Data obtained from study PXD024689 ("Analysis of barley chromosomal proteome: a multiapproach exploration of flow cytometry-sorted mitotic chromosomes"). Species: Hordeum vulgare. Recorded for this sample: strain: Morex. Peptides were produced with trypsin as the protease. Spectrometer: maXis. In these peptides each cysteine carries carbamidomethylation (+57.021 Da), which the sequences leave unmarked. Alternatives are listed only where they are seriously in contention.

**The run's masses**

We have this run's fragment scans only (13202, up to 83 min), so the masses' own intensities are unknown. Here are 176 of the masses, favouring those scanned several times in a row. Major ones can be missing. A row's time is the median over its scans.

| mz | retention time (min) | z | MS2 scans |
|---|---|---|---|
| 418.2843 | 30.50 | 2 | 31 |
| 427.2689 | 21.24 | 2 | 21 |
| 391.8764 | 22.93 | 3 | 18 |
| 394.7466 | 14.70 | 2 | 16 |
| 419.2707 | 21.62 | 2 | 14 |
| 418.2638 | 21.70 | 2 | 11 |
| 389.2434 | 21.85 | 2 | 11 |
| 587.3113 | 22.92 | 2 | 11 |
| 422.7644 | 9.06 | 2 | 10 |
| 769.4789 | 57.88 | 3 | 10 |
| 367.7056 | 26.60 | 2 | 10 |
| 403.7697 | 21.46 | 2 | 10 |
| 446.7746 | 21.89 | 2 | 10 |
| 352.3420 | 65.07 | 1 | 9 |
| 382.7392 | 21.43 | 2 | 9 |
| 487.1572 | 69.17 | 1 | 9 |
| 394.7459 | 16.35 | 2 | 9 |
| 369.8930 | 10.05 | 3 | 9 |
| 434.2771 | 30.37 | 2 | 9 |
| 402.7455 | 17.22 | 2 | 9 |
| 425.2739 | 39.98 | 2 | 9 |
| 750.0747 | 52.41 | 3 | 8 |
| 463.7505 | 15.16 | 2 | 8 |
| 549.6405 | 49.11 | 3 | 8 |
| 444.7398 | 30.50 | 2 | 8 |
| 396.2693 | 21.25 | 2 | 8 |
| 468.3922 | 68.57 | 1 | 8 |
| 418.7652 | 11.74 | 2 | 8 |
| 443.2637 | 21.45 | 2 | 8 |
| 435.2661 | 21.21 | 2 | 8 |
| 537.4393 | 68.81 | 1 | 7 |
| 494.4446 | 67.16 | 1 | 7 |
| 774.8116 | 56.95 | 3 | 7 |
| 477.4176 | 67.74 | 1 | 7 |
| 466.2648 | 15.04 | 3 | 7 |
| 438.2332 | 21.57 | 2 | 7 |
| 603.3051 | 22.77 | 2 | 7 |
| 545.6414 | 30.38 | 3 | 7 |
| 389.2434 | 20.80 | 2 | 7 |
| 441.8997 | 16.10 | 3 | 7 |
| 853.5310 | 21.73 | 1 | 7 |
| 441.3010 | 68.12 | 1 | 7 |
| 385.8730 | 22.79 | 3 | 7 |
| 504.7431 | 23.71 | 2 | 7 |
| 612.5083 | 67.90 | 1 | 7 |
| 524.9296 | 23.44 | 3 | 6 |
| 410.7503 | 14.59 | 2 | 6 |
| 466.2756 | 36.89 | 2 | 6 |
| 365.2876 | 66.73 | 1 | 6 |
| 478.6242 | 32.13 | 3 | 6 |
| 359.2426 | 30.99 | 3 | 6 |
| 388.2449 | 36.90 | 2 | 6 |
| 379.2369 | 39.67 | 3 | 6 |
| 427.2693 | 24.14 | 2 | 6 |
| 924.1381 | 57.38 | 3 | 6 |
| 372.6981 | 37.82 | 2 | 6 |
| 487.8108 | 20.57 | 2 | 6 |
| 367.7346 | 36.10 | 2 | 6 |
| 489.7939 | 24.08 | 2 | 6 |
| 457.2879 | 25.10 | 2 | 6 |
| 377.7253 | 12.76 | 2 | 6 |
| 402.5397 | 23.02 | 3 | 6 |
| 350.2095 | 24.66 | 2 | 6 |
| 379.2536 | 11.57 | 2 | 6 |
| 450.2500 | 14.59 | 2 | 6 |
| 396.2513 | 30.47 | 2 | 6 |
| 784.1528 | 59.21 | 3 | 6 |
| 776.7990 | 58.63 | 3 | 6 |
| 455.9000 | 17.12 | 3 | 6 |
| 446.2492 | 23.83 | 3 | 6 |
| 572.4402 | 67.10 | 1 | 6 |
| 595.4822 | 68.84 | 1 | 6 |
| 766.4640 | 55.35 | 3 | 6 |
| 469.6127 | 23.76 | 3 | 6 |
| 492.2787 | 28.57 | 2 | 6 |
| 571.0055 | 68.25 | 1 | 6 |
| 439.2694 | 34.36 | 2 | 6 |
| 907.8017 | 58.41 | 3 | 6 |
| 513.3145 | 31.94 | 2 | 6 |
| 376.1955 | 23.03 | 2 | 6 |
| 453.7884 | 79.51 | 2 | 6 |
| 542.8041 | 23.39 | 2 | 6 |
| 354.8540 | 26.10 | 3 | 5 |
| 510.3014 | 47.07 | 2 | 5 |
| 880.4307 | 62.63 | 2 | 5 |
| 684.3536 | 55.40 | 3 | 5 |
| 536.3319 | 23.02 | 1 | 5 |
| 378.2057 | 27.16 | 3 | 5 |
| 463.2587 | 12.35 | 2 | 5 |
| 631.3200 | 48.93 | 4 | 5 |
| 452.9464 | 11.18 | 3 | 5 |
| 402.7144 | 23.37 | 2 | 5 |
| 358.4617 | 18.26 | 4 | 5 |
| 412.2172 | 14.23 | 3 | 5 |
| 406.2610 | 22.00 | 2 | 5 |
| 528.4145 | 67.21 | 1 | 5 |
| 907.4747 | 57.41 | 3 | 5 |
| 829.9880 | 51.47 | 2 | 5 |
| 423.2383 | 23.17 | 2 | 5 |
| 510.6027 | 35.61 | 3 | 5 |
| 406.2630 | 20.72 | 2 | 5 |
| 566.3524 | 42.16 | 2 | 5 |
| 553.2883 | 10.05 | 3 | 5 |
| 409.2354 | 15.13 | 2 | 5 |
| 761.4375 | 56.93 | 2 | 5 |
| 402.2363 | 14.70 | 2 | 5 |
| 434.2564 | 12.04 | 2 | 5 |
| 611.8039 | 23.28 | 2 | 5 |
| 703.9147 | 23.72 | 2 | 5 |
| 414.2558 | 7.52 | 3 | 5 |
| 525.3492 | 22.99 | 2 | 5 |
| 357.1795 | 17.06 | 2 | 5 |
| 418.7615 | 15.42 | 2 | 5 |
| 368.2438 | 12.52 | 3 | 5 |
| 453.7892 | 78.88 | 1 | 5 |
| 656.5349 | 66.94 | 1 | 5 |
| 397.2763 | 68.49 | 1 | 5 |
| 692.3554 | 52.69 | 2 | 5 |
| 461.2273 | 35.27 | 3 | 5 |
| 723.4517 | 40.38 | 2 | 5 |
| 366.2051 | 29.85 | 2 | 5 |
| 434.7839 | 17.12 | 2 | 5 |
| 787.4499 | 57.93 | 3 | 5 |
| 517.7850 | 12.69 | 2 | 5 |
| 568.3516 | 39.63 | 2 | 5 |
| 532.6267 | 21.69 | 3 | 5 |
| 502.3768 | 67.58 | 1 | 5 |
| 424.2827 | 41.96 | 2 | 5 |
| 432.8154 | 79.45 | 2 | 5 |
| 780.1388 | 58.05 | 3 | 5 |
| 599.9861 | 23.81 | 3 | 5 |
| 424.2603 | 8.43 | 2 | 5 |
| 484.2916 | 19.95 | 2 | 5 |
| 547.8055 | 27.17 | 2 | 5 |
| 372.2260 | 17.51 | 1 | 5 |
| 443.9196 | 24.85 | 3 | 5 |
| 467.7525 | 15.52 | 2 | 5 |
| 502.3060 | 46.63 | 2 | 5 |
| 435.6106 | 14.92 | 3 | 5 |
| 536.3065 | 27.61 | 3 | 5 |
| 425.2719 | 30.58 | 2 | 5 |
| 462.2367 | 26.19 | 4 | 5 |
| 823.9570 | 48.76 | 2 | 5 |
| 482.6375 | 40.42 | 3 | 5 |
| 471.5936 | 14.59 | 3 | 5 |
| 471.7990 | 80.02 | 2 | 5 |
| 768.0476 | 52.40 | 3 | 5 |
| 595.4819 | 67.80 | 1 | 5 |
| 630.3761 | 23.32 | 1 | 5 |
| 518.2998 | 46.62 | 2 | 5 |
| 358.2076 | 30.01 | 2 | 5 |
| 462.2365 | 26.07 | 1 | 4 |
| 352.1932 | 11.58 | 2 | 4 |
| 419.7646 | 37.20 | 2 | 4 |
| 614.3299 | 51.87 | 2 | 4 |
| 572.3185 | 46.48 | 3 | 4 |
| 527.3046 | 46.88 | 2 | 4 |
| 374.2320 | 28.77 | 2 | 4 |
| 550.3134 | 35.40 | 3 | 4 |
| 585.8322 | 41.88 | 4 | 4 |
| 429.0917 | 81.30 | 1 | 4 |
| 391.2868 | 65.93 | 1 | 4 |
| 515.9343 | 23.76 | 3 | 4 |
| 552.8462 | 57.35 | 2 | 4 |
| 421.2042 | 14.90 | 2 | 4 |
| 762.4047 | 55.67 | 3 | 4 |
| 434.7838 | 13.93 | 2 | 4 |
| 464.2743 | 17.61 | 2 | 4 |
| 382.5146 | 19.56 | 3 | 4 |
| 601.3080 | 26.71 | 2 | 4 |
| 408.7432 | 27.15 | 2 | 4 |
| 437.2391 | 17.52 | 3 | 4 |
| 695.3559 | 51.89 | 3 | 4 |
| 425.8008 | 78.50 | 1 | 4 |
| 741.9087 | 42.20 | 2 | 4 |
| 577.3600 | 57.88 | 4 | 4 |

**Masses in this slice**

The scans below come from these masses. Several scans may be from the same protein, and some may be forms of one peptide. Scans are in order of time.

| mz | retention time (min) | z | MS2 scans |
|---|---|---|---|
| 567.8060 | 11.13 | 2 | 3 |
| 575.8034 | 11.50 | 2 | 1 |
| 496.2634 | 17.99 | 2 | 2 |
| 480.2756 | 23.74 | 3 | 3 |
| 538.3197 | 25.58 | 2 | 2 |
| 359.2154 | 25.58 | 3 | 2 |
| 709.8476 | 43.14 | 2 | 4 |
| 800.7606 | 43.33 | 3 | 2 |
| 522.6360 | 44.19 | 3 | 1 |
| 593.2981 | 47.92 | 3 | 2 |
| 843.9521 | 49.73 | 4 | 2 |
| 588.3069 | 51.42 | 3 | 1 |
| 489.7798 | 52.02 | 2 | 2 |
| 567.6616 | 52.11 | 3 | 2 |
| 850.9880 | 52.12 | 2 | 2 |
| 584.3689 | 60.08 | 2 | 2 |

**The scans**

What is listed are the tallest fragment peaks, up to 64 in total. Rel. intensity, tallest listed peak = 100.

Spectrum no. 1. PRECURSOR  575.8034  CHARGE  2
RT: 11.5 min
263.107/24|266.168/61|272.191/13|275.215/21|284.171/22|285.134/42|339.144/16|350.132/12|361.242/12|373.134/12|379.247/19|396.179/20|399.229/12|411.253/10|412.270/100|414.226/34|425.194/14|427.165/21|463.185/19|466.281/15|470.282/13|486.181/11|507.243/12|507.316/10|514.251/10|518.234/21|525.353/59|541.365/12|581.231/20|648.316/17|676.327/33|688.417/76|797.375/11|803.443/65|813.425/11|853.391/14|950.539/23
Explained peaks:
mz,ion
412.270,y3
525.353,y4
688.417,y5
803.443,y6
463.185,b4
379.247,int. LHK
Putative peptide: AEFDYLHKK (prob. 99%)
Source protein: Elongation factor G, mitochondrial (LOC123413408, F2DG12)

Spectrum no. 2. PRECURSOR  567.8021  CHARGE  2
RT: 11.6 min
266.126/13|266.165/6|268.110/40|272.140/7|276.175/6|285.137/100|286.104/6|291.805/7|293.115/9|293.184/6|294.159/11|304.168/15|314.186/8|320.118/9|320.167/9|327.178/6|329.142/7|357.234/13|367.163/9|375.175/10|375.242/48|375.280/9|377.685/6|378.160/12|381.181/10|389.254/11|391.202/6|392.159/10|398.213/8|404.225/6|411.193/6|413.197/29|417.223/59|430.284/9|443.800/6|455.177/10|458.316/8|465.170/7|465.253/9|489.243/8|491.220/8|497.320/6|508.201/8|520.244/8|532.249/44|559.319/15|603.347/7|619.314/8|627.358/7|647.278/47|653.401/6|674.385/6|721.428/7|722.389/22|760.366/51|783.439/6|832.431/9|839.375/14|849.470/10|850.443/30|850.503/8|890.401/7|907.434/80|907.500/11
Explained peaks:
mz,ion
417.223,y3
532.249,y4
647.278,y5
760.366,y6
907.434,y7
375.242,b3
603.347,b5
272.140,y2-17
890.401,y7-17
357.234,b3-18
389.254,int. KFL
491.220,int. FLDD
Putative peptide: VKFLDDQNR (prob. 99%)
Source protein: Predicted protein (F2CWF9)

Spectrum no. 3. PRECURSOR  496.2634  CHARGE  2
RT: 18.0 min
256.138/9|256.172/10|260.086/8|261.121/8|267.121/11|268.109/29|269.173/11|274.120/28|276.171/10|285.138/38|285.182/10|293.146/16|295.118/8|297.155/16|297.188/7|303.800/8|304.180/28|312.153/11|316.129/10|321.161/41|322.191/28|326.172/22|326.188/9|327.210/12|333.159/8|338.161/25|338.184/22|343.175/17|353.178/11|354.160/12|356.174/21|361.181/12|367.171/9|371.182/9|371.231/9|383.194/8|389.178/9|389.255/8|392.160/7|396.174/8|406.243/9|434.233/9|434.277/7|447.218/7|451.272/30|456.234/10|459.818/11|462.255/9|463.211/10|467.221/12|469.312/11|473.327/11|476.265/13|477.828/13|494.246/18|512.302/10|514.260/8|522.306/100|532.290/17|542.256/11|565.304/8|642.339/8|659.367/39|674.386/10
Explained peaks:
mz,ion
338.184,y2
451.272,y3
522.306,y4
659.367,y5
333.159,b3
321.161,y2-17
642.339,y5-17
316.129,b3-17
322.191,int. HAL
356.174,int. AFH
Putative peptide: NAFHALYR (prob. 95%)
Source protein: Predicted protein (LOC123443081, F2D0V3)

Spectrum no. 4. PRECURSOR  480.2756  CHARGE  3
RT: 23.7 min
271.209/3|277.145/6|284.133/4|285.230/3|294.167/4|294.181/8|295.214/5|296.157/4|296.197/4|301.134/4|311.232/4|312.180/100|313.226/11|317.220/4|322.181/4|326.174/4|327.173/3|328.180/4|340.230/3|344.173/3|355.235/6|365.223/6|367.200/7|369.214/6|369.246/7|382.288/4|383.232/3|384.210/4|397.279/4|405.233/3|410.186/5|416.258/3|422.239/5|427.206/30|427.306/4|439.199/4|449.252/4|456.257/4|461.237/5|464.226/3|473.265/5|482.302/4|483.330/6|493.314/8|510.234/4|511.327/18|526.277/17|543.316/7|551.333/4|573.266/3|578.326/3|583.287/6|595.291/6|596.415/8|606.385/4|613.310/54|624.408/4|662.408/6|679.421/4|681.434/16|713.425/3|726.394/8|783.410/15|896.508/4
Explained peaks:
mz,ion
526.277,y4
613.310,y5
726.394,y6
713.425,b6
896.508,b8-17
Putative peptide: LVDKKELSHDVR (prob. 65%); something unlisted (prob. 35%)
Source protein: Nitrate reductase [NADH] (P27967), if the peptide is right

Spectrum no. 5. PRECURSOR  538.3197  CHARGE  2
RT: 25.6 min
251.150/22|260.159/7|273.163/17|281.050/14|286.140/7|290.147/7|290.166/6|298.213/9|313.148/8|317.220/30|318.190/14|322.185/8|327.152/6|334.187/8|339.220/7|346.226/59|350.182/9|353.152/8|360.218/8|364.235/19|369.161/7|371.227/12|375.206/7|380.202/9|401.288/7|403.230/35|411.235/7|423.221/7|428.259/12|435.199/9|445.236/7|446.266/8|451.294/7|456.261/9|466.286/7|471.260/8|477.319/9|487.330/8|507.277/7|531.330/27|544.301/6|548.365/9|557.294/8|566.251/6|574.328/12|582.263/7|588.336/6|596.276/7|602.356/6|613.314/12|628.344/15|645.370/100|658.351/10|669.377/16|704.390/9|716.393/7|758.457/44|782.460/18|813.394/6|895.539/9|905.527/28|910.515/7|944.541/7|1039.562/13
Explained peaks:
mz,ion
290.147,y2
403.230,y3
531.330,y4
645.370,y5
758.457,y6
905.527,y7
628.344,y5-17
375.206,int. FIN
471.260,int. NKLD
Putative peptide: VAFINKLDR (prob. 99%)
Source protein: Elongation factor G, mitochondrial (LOC123413408, F2DG12)

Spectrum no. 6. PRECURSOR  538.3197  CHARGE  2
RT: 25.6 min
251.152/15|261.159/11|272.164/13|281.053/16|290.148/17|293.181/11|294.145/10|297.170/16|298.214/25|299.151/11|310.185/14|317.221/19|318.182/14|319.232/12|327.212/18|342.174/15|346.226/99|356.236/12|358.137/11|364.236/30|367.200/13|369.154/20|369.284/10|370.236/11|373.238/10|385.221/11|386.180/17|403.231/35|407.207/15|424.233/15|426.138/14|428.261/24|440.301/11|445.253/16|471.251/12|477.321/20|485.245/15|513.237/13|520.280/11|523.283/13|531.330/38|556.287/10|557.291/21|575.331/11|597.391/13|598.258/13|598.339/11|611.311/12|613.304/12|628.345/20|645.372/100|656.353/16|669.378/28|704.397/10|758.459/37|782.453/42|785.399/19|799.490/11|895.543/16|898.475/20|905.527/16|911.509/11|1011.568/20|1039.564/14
The same precursor as scan 5 and at about the same time. Shared peaks include that scan's y2, y3, y4, y5, y6 and y7.
Explained peaks:
mz,ion
290.148,y2
403.231,y3
531.330,y4
645.372,y5
758.459,y6
905.527,y7
318.182,b3
385.221,y3-18
628.345,y5-17
Putative peptide: VAFINKLDR (prob. 99%)
Source protein: Elongation factor G, mitochondrial (LOC123413408, F2DG12)

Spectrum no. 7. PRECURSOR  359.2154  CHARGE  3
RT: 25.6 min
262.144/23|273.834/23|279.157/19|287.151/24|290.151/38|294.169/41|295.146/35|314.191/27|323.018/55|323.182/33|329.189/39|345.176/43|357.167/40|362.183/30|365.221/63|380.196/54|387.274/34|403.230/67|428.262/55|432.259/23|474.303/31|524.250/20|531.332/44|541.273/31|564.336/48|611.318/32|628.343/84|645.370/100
Same neutral mass as scan 5, at another charge and at about the same time. Shared peaks include scan 5's y2, y3, y4 and y5.
Explained peaks:
mz,ion
290.151,y2
403.230,y3
531.332,y4
645.370,y5
323.182,y5(2+)
628.343,y5-17
Putative peptide: VAFINKLDR (prob. 95%)
Source protein: Elongation factor G, mitochondrial (LOC123413408, F2DG12)

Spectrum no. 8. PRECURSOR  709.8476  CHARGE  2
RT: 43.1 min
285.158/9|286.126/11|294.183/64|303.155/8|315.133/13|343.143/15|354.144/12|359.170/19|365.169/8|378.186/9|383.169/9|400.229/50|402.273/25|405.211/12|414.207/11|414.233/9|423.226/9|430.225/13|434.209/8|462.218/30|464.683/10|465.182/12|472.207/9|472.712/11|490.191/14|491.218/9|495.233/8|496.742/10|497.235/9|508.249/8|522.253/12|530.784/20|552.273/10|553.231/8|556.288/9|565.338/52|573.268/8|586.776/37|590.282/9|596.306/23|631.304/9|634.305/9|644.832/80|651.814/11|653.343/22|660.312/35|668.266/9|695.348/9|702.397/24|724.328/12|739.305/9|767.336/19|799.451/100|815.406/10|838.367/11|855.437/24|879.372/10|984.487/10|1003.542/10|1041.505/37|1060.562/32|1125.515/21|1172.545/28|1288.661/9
Explained peaks: no ion series assigned
Putative peptide: unidentified

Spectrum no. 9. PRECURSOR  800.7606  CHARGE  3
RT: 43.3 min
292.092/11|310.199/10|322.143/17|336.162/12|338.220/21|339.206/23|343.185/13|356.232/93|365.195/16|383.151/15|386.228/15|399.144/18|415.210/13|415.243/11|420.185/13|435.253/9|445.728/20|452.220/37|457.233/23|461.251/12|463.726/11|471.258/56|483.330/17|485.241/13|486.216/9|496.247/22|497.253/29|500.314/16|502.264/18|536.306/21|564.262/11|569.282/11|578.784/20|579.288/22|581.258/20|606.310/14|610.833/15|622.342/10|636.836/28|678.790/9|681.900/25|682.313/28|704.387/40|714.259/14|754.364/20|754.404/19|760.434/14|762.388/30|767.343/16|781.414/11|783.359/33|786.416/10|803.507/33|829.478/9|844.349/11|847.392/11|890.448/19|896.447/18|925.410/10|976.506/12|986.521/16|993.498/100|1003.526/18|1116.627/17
Explained peaks: no ion series assigned
Putative peptide: no confident match

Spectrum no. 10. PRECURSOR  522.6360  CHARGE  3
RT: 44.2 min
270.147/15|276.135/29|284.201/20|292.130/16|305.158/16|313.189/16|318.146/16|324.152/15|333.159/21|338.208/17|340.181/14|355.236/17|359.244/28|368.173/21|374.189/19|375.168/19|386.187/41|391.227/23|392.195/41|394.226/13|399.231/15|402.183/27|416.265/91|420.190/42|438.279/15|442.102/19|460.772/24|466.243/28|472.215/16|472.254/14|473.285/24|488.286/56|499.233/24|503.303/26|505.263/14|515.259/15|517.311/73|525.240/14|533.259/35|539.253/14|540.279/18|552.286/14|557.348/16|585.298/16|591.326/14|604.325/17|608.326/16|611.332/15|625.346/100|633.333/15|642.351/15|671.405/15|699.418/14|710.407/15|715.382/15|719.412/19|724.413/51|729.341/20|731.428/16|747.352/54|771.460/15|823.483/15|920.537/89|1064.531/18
Explained peaks: no ion series assigned
Putative peptide: none found

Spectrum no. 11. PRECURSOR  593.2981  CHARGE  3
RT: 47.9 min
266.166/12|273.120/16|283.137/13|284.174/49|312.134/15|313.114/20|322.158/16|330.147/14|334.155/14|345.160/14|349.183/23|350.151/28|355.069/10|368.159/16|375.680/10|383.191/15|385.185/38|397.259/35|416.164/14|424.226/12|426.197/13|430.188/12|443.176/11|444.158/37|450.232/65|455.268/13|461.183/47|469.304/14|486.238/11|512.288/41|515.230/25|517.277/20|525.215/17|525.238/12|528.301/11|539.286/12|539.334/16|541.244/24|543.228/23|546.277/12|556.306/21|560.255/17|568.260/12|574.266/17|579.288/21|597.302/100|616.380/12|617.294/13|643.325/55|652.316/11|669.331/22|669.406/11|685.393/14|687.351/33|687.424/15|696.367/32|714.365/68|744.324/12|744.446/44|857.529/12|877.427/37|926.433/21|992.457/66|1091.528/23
Explained peaks:
mz,ion
284.174,y2
397.259,y3
512.288,y4
643.325,y5
714.365,y6
877.427,y7
992.457,y8
1091.528,y9
556.306,b6
687.351,b7
539.286,b6-17
273.120,int. GTN
345.160,int. NMV
Putative peptide: LLGGTNMVDYAMDIHK (prob. 99%)
Source protein: Eukaryotic translation initiation factor 3 subunit E (LOC123399314, A0A8I7BES8)

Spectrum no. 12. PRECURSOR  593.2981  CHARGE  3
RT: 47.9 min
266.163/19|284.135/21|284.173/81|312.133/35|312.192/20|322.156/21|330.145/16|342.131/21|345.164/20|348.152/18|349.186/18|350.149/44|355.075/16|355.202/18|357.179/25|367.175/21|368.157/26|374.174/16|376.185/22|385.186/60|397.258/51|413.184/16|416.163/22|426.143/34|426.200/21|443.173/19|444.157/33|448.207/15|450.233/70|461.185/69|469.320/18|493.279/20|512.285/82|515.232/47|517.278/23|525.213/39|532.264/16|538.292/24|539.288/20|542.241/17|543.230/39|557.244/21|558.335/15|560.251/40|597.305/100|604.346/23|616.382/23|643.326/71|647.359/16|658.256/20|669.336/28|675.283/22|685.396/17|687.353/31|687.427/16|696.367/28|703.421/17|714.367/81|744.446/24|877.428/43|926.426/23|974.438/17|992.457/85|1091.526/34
The same precursor as scan 11 and at about the same time. The peaks in common include that scan's y2, y3, y4, y5, y6, y7, y8 and y9.
Explained peaks:
mz,ion
284.173,y2
397.258,y3
512.285,y4
643.326,y5
714.367,y6
877.428,y7
992.457,y8
1091.526,y9
687.353,b7
266.163,y2-18
974.438,y8-18
539.288,b6-17
669.336,b7-18
330.145,int. GGTN
Putative peptide: LLGGTNMVDYAMDIHK (prob. 99%)
Source protein: Eukaryotic translation initiation factor 3 subunit E (LOC123399314, A0A8I7BES8)

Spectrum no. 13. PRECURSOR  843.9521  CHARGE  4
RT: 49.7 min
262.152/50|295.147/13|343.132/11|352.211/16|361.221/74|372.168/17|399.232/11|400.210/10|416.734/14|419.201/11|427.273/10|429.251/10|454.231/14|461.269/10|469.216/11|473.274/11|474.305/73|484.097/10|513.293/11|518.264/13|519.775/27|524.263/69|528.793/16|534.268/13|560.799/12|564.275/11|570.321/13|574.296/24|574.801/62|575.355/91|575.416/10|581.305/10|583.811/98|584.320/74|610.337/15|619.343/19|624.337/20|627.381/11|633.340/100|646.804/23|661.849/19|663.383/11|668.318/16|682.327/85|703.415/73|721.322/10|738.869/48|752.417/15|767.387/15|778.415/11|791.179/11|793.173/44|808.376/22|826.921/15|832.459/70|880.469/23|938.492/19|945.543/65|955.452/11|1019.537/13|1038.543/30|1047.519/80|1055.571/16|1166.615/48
Explained peaks:
mz,ion
262.152,y2
361.221,y3
474.305,y4
575.355,y5
703.415,y6
352.211,y6(2+)
832.459,y7
416.734,y7(2+)
945.543,y8
473.274,y8(2+)
584.320,b5
752.417,b7
880.469,b8
1038.543,b10
519.775,b10(2+)
1166.615,b11
583.811,b11(2+)
633.340,b12(2+)
661.849,b13(2+)
826.921,b16(2+)
429.251,b4-18
574.801,b11-18(2+)
624.337,b12-18(2+)
372.168,int. SFH
Putative peptide: LVSFHPAQGTQVGNSEVNVHNLVIEQTLVSR (prob. 99%)
Source protein: Sec16 Sec23-binding domain-containing protein (LOC123424948, A0A8I6WRT4)

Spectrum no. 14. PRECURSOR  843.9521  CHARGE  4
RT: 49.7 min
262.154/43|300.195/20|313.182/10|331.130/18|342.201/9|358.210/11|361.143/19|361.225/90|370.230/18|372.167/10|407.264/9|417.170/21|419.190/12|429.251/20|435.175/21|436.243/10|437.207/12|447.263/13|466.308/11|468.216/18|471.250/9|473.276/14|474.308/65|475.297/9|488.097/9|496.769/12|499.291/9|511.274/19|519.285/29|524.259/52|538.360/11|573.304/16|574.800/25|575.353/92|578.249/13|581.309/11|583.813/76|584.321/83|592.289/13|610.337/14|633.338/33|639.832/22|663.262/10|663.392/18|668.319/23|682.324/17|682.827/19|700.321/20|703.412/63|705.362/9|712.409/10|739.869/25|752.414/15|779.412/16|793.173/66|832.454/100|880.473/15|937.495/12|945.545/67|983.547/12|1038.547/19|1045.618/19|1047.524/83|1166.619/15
The same precursor as scan 13 and at about the same time. The peaks in common include scan 13's y2, y3, y4, y5, y6, y7, y8 and y8(2+).
Explained peaks:
mz,ion
262.154,y2
361.225,y3
474.308,y4
575.353,y5
703.412,y6
832.454,y7
945.545,y8
473.276,y8(2+)
300.195,b3
447.263,b4
584.321,b5
752.414,b7
880.473,b8
937.495,b9
1038.547,b10
1166.619,b11
583.813,b11(2+)
633.338,b12(2+)
429.251,b4-18
574.800,b11-18(2+)
331.130,int. NSE
372.167,int. SFH
Putative peptide: LVSFHPAQGTQVGNSEVNVHNLVIEQTLVSR (prob. 99%)
Source protein: Sec16 Sec23-binding domain-containing protein (LOC123424948, A0A8I6WRT4)

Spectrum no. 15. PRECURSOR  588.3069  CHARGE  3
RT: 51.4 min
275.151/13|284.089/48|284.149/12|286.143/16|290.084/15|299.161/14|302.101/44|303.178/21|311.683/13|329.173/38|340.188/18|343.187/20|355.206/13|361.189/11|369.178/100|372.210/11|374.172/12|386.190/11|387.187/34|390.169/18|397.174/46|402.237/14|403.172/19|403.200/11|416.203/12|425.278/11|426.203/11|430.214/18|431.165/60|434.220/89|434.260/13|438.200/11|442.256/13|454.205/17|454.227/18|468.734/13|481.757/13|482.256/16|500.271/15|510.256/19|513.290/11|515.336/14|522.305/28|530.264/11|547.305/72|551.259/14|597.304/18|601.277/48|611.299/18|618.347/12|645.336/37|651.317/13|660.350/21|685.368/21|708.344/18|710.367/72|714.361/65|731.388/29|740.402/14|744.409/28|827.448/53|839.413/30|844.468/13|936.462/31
Explained peaks:
mz,ion
303.178,y2
434.220,y3
547.305,y4
710.367,y5
839.413,y6
936.462,y7
468.734,y7(2+)
454.205,b4
601.277,b5
714.361,b6
827.448,b7
340.188,int. LPE
390.169,int. PEY
Putative peptide: SQTHFILPEYLMQR (prob. 99%)
Source protein: Pre-mRNA-splicing factor SYF1 (LOC123425030, F2DLP9)

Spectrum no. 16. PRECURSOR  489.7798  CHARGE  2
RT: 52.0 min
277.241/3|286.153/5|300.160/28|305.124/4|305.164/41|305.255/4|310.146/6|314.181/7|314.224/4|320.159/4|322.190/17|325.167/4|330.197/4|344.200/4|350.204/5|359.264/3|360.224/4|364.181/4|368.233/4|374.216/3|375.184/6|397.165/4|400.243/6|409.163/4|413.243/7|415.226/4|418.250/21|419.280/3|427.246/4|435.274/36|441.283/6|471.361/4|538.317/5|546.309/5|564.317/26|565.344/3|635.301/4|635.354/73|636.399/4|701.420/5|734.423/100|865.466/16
Explained peaks:
mz,ion
322.190,y2
435.274,y3
564.317,y4
635.354,y5
734.423,y6
865.466,y7
344.200,b3
305.164,y2-17
418.250,y3-17
546.309,y4-18
413.243,int. VAEL
Putative peptide: LMVAELFR (prob. 99%)
Source protein: hydroperoxide dehydratase (LOC123401402, A0A8I6YU49)

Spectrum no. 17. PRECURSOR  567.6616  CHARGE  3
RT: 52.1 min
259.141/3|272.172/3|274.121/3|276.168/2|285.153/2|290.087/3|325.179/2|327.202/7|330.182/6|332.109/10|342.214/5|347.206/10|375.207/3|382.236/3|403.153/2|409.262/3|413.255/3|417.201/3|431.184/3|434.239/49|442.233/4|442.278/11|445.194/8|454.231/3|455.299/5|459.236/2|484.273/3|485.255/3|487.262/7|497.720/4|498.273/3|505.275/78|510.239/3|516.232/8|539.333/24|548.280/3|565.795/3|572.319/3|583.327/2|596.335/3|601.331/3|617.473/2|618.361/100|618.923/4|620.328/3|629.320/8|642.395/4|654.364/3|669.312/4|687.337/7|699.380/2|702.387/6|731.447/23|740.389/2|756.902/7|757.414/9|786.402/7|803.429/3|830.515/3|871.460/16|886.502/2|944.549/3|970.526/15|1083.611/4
Explained peaks:
mz,ion
276.168,y2
347.206,y3
434.239,y4
505.275,y5
618.361,y6
731.447,y7
830.515,y8
944.549,y9
516.232,b5
629.320,b6
757.414,b7
871.460,b8
970.526,b9
1083.611,b10
259.141,y2-17
330.182,y3-17
487.262,y5-18
601.331,y6-17
740.389,b7-17
327.202,int. NVI
332.109,int. SDE
342.214,int. KNV
445.194,int. ISDE
455.299,int. IKNV
Putative peptide: AISDEIKNVIIASATR (prob. 99%)
Source protein: Predicted protein (LOC123425593, F2DL45)

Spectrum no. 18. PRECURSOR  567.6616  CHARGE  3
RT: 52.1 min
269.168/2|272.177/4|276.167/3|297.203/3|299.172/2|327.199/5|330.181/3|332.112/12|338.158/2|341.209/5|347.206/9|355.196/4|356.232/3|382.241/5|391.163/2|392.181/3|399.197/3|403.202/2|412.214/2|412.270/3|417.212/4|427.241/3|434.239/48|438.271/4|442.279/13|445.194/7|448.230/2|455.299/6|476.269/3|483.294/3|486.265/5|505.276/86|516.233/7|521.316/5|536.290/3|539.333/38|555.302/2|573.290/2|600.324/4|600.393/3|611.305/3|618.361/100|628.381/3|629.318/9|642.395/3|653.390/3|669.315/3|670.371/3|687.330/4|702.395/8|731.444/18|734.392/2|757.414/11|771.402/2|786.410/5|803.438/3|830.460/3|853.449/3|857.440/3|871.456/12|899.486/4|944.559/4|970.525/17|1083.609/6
The same precursor as scan 17 and at about the same time. Recurring here: that scan's b10, y2, y3, y4, y5, y6, y7 and y9.
Explained peaks:
mz,ion
276.167,y2
347.206,y3
434.239,y4
505.276,y5
618.361,y6
731.444,y7
944.559,y9
516.233,b5
629.318,b6
757.414,b7
871.456,b8
970.525,b9
1083.609,b10
330.181,y3-17
417.212,y4-17
611.305,b6-18
853.449,b8-18
332.112,int. SDE
356.232,int. IKN
445.194,int. ISDE
455.299,int. IKNV
Putative peptide: AISDEIKNVIIASATR (prob. 99%)
Source protein: Predicted protein (LOC123425593, F2DL45)

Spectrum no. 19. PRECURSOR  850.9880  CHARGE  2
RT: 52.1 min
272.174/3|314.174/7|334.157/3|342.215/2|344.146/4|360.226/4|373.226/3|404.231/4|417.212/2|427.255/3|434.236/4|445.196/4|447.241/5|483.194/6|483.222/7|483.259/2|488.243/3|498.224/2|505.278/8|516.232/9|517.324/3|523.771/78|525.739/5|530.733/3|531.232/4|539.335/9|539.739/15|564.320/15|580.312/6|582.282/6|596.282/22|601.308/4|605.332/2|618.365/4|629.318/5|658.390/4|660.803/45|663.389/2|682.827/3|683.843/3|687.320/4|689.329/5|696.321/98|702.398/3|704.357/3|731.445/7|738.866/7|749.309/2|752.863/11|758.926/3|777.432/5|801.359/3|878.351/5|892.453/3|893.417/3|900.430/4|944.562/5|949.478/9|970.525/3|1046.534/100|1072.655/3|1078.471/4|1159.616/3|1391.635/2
The same neutral mass as scan 17, at another charge and at about the same time. The peaks in common include scan 17's b5, b6, b9, y4, y5, y6, y7 and y9.
Explained peaks:
mz,ion
434.236,y4
505.278,y5
618.365,y6
731.445,y7
944.562,y9
1072.655,y10
758.926,y14(2+)
516.232,b5
629.318,b6
970.525,b9
417.212,y4-17
488.243,y5-17
498.224,b5-18
Putative peptide: AISDEIKNVIIASATR (prob. 90%)
Source protein: Predicted protein (LOC123425593, F2DL45)

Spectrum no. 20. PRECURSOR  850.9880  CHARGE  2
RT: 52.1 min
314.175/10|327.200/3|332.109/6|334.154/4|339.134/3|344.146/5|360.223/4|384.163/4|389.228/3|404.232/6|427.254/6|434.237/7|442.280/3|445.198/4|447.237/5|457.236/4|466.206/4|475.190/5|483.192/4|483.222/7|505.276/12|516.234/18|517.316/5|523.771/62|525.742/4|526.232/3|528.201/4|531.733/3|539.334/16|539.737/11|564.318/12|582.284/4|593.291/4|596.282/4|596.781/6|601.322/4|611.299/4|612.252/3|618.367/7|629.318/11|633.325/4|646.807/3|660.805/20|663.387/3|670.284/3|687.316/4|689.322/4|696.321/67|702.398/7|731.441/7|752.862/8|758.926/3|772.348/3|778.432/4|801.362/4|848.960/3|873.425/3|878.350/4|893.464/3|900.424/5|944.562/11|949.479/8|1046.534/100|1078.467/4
The same precursor as scan 19 and at about the same time. Shared peaks include that scan's b5, b6, y4, y5, y6, y7, y9 and y14(2+).
Explained peaks:
mz,ion
434.237,y4
505.276,y5
618.367,y6
731.441,y7
944.562,y9
758.926,y14(2+)
516.234,b5
629.318,b6
611.299,b6-18
601.322,a6
Putative peptide: AISDEIKNVIIASATR (prob. 90%)
Source protein: Predicted protein (LOC123425593, F2DL45)

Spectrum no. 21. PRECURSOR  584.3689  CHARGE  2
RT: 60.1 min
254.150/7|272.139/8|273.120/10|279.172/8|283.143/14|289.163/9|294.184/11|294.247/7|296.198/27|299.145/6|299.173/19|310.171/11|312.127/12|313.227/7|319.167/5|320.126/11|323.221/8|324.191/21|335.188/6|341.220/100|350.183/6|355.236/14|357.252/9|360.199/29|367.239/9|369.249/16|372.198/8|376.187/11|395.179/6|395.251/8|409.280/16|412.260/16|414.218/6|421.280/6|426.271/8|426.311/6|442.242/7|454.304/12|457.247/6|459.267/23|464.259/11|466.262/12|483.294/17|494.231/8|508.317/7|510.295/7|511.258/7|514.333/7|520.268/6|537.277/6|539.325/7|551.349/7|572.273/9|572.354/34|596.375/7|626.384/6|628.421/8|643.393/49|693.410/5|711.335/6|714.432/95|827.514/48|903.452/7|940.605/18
Explained peaks:
mz,ion
289.163,y3
360.199,y4
459.267,y5
572.354,y6
643.393,y7
714.432,y8
827.514,y9
940.605,y10
341.220,b3
454.304,b4
596.375,b6
272.139,y3-17
442.242,y5-17
324.191,b3-17
508.317,b5-17
313.227,a3
426.311,a4
355.236,int. AALV
369.249,int. IIAA
412.260,int. NIIA
Putative peptide: INIIAALVAGGR (prob. 99%)
Source protein: Signal recognition particle subunit SRP72 (LOC123445093, F2DF14)

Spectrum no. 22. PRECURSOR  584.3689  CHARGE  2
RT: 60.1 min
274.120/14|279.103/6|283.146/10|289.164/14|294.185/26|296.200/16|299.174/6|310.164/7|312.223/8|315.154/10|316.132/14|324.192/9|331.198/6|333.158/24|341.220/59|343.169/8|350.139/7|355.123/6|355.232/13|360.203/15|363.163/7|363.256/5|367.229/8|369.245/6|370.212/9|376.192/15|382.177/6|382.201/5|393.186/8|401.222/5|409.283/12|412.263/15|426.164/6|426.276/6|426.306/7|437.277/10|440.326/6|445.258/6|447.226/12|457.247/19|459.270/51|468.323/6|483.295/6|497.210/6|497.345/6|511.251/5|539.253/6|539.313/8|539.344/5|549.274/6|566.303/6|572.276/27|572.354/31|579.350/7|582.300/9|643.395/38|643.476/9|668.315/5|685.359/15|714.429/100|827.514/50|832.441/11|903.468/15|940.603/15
The same precursor as scan 21 and at about the same time. The peaks in common include scan 21's y3, y4, y5, y6, y7, y8, y9 and y10.
Explained peaks:
mz,ion
289.164,y3
360.203,y4
459.270,y5
572.354,y6
643.395,y7
714.429,y8
827.514,y9
940.603,y10
341.220,b3
324.192,b3-17
437.277,b4-17
579.350,b6-17
Putative peptide: INIIAALVAGGR (prob. 99%)
Source protein: Signal recognition particle subunit SRP72 (LOC123445093, F2DF14)
Likely co-fragmented peptide: NFAFLDYFK, 2+, precursor 582.79. Ions: y2 294.185, b3 333.158, y3 457.247, y4 572.276, y5 685.359, y7 903.468

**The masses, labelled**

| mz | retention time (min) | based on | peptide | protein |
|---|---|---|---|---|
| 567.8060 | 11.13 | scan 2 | VKFLDDQNR | Predicted protein (F2CWF9) |
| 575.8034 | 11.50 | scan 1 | AEFDYLHKK | Elongation factor G, mitochondrial (F2DG12) |
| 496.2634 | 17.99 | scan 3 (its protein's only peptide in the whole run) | NAFHALYR | Predicted protein (F2D0V3) (rests on one peptide) |
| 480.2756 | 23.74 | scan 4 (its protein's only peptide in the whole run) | LVDKKELSHDVR (uncertain) | Nitrate reductase [NADH] (P27967), if the peptide is right (rests on one peptide) |
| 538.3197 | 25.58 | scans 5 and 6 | VAFINKLDR | Elongation factor G, mitochondrial (F2DG12) |
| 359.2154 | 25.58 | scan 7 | VAFINKLDR | Elongation factor G, mitochondrial (F2DG12) |
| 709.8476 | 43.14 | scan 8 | unknown | - |
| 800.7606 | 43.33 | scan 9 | unknown | - |
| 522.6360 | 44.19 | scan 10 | unknown | - |
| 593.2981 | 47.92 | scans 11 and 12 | LLGGTNMVDYAMDIHK | Eukaryotic translation initiation factor 3 subunit E (A0A8I7BES8) |
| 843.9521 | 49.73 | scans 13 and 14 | LVSFHPAQGTQVGNSEVNVHNLVIEQTLVSR | Sec16 Sec23-binding domain-containing protein (A0A8I6WRT4) |
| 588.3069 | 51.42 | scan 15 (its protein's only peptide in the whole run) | SQTHFILPEYLMQR | Pre-mRNA-splicing factor SYF1 (F2DLP9) (rests on one peptide) |
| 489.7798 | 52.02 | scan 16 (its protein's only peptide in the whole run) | LMVAELFR | hydroperoxide dehydratase (A0A8I6YU49) (rests on one peptide) |
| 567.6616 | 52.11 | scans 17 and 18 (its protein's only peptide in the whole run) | AISDEIKNVIIASATR | Predicted protein (F2DL45) (rests on one peptide) |
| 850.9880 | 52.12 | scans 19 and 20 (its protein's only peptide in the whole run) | AISDEIKNVIIASATR | Predicted protein (F2DL45) (rests on one peptide) |
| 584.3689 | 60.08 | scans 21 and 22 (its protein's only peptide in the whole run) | INIIAALVAGGR | Signal recognition particle subunit SRP72 (F2DF14) (rests on one peptide) |

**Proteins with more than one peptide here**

- Scans 1, 5, 6 and 7: 2 peptides of Elongation factor G, mitochondrial (LOC123413408, F2DG12). These scans cover residues 193-201 and 549-557 of its 758 residues.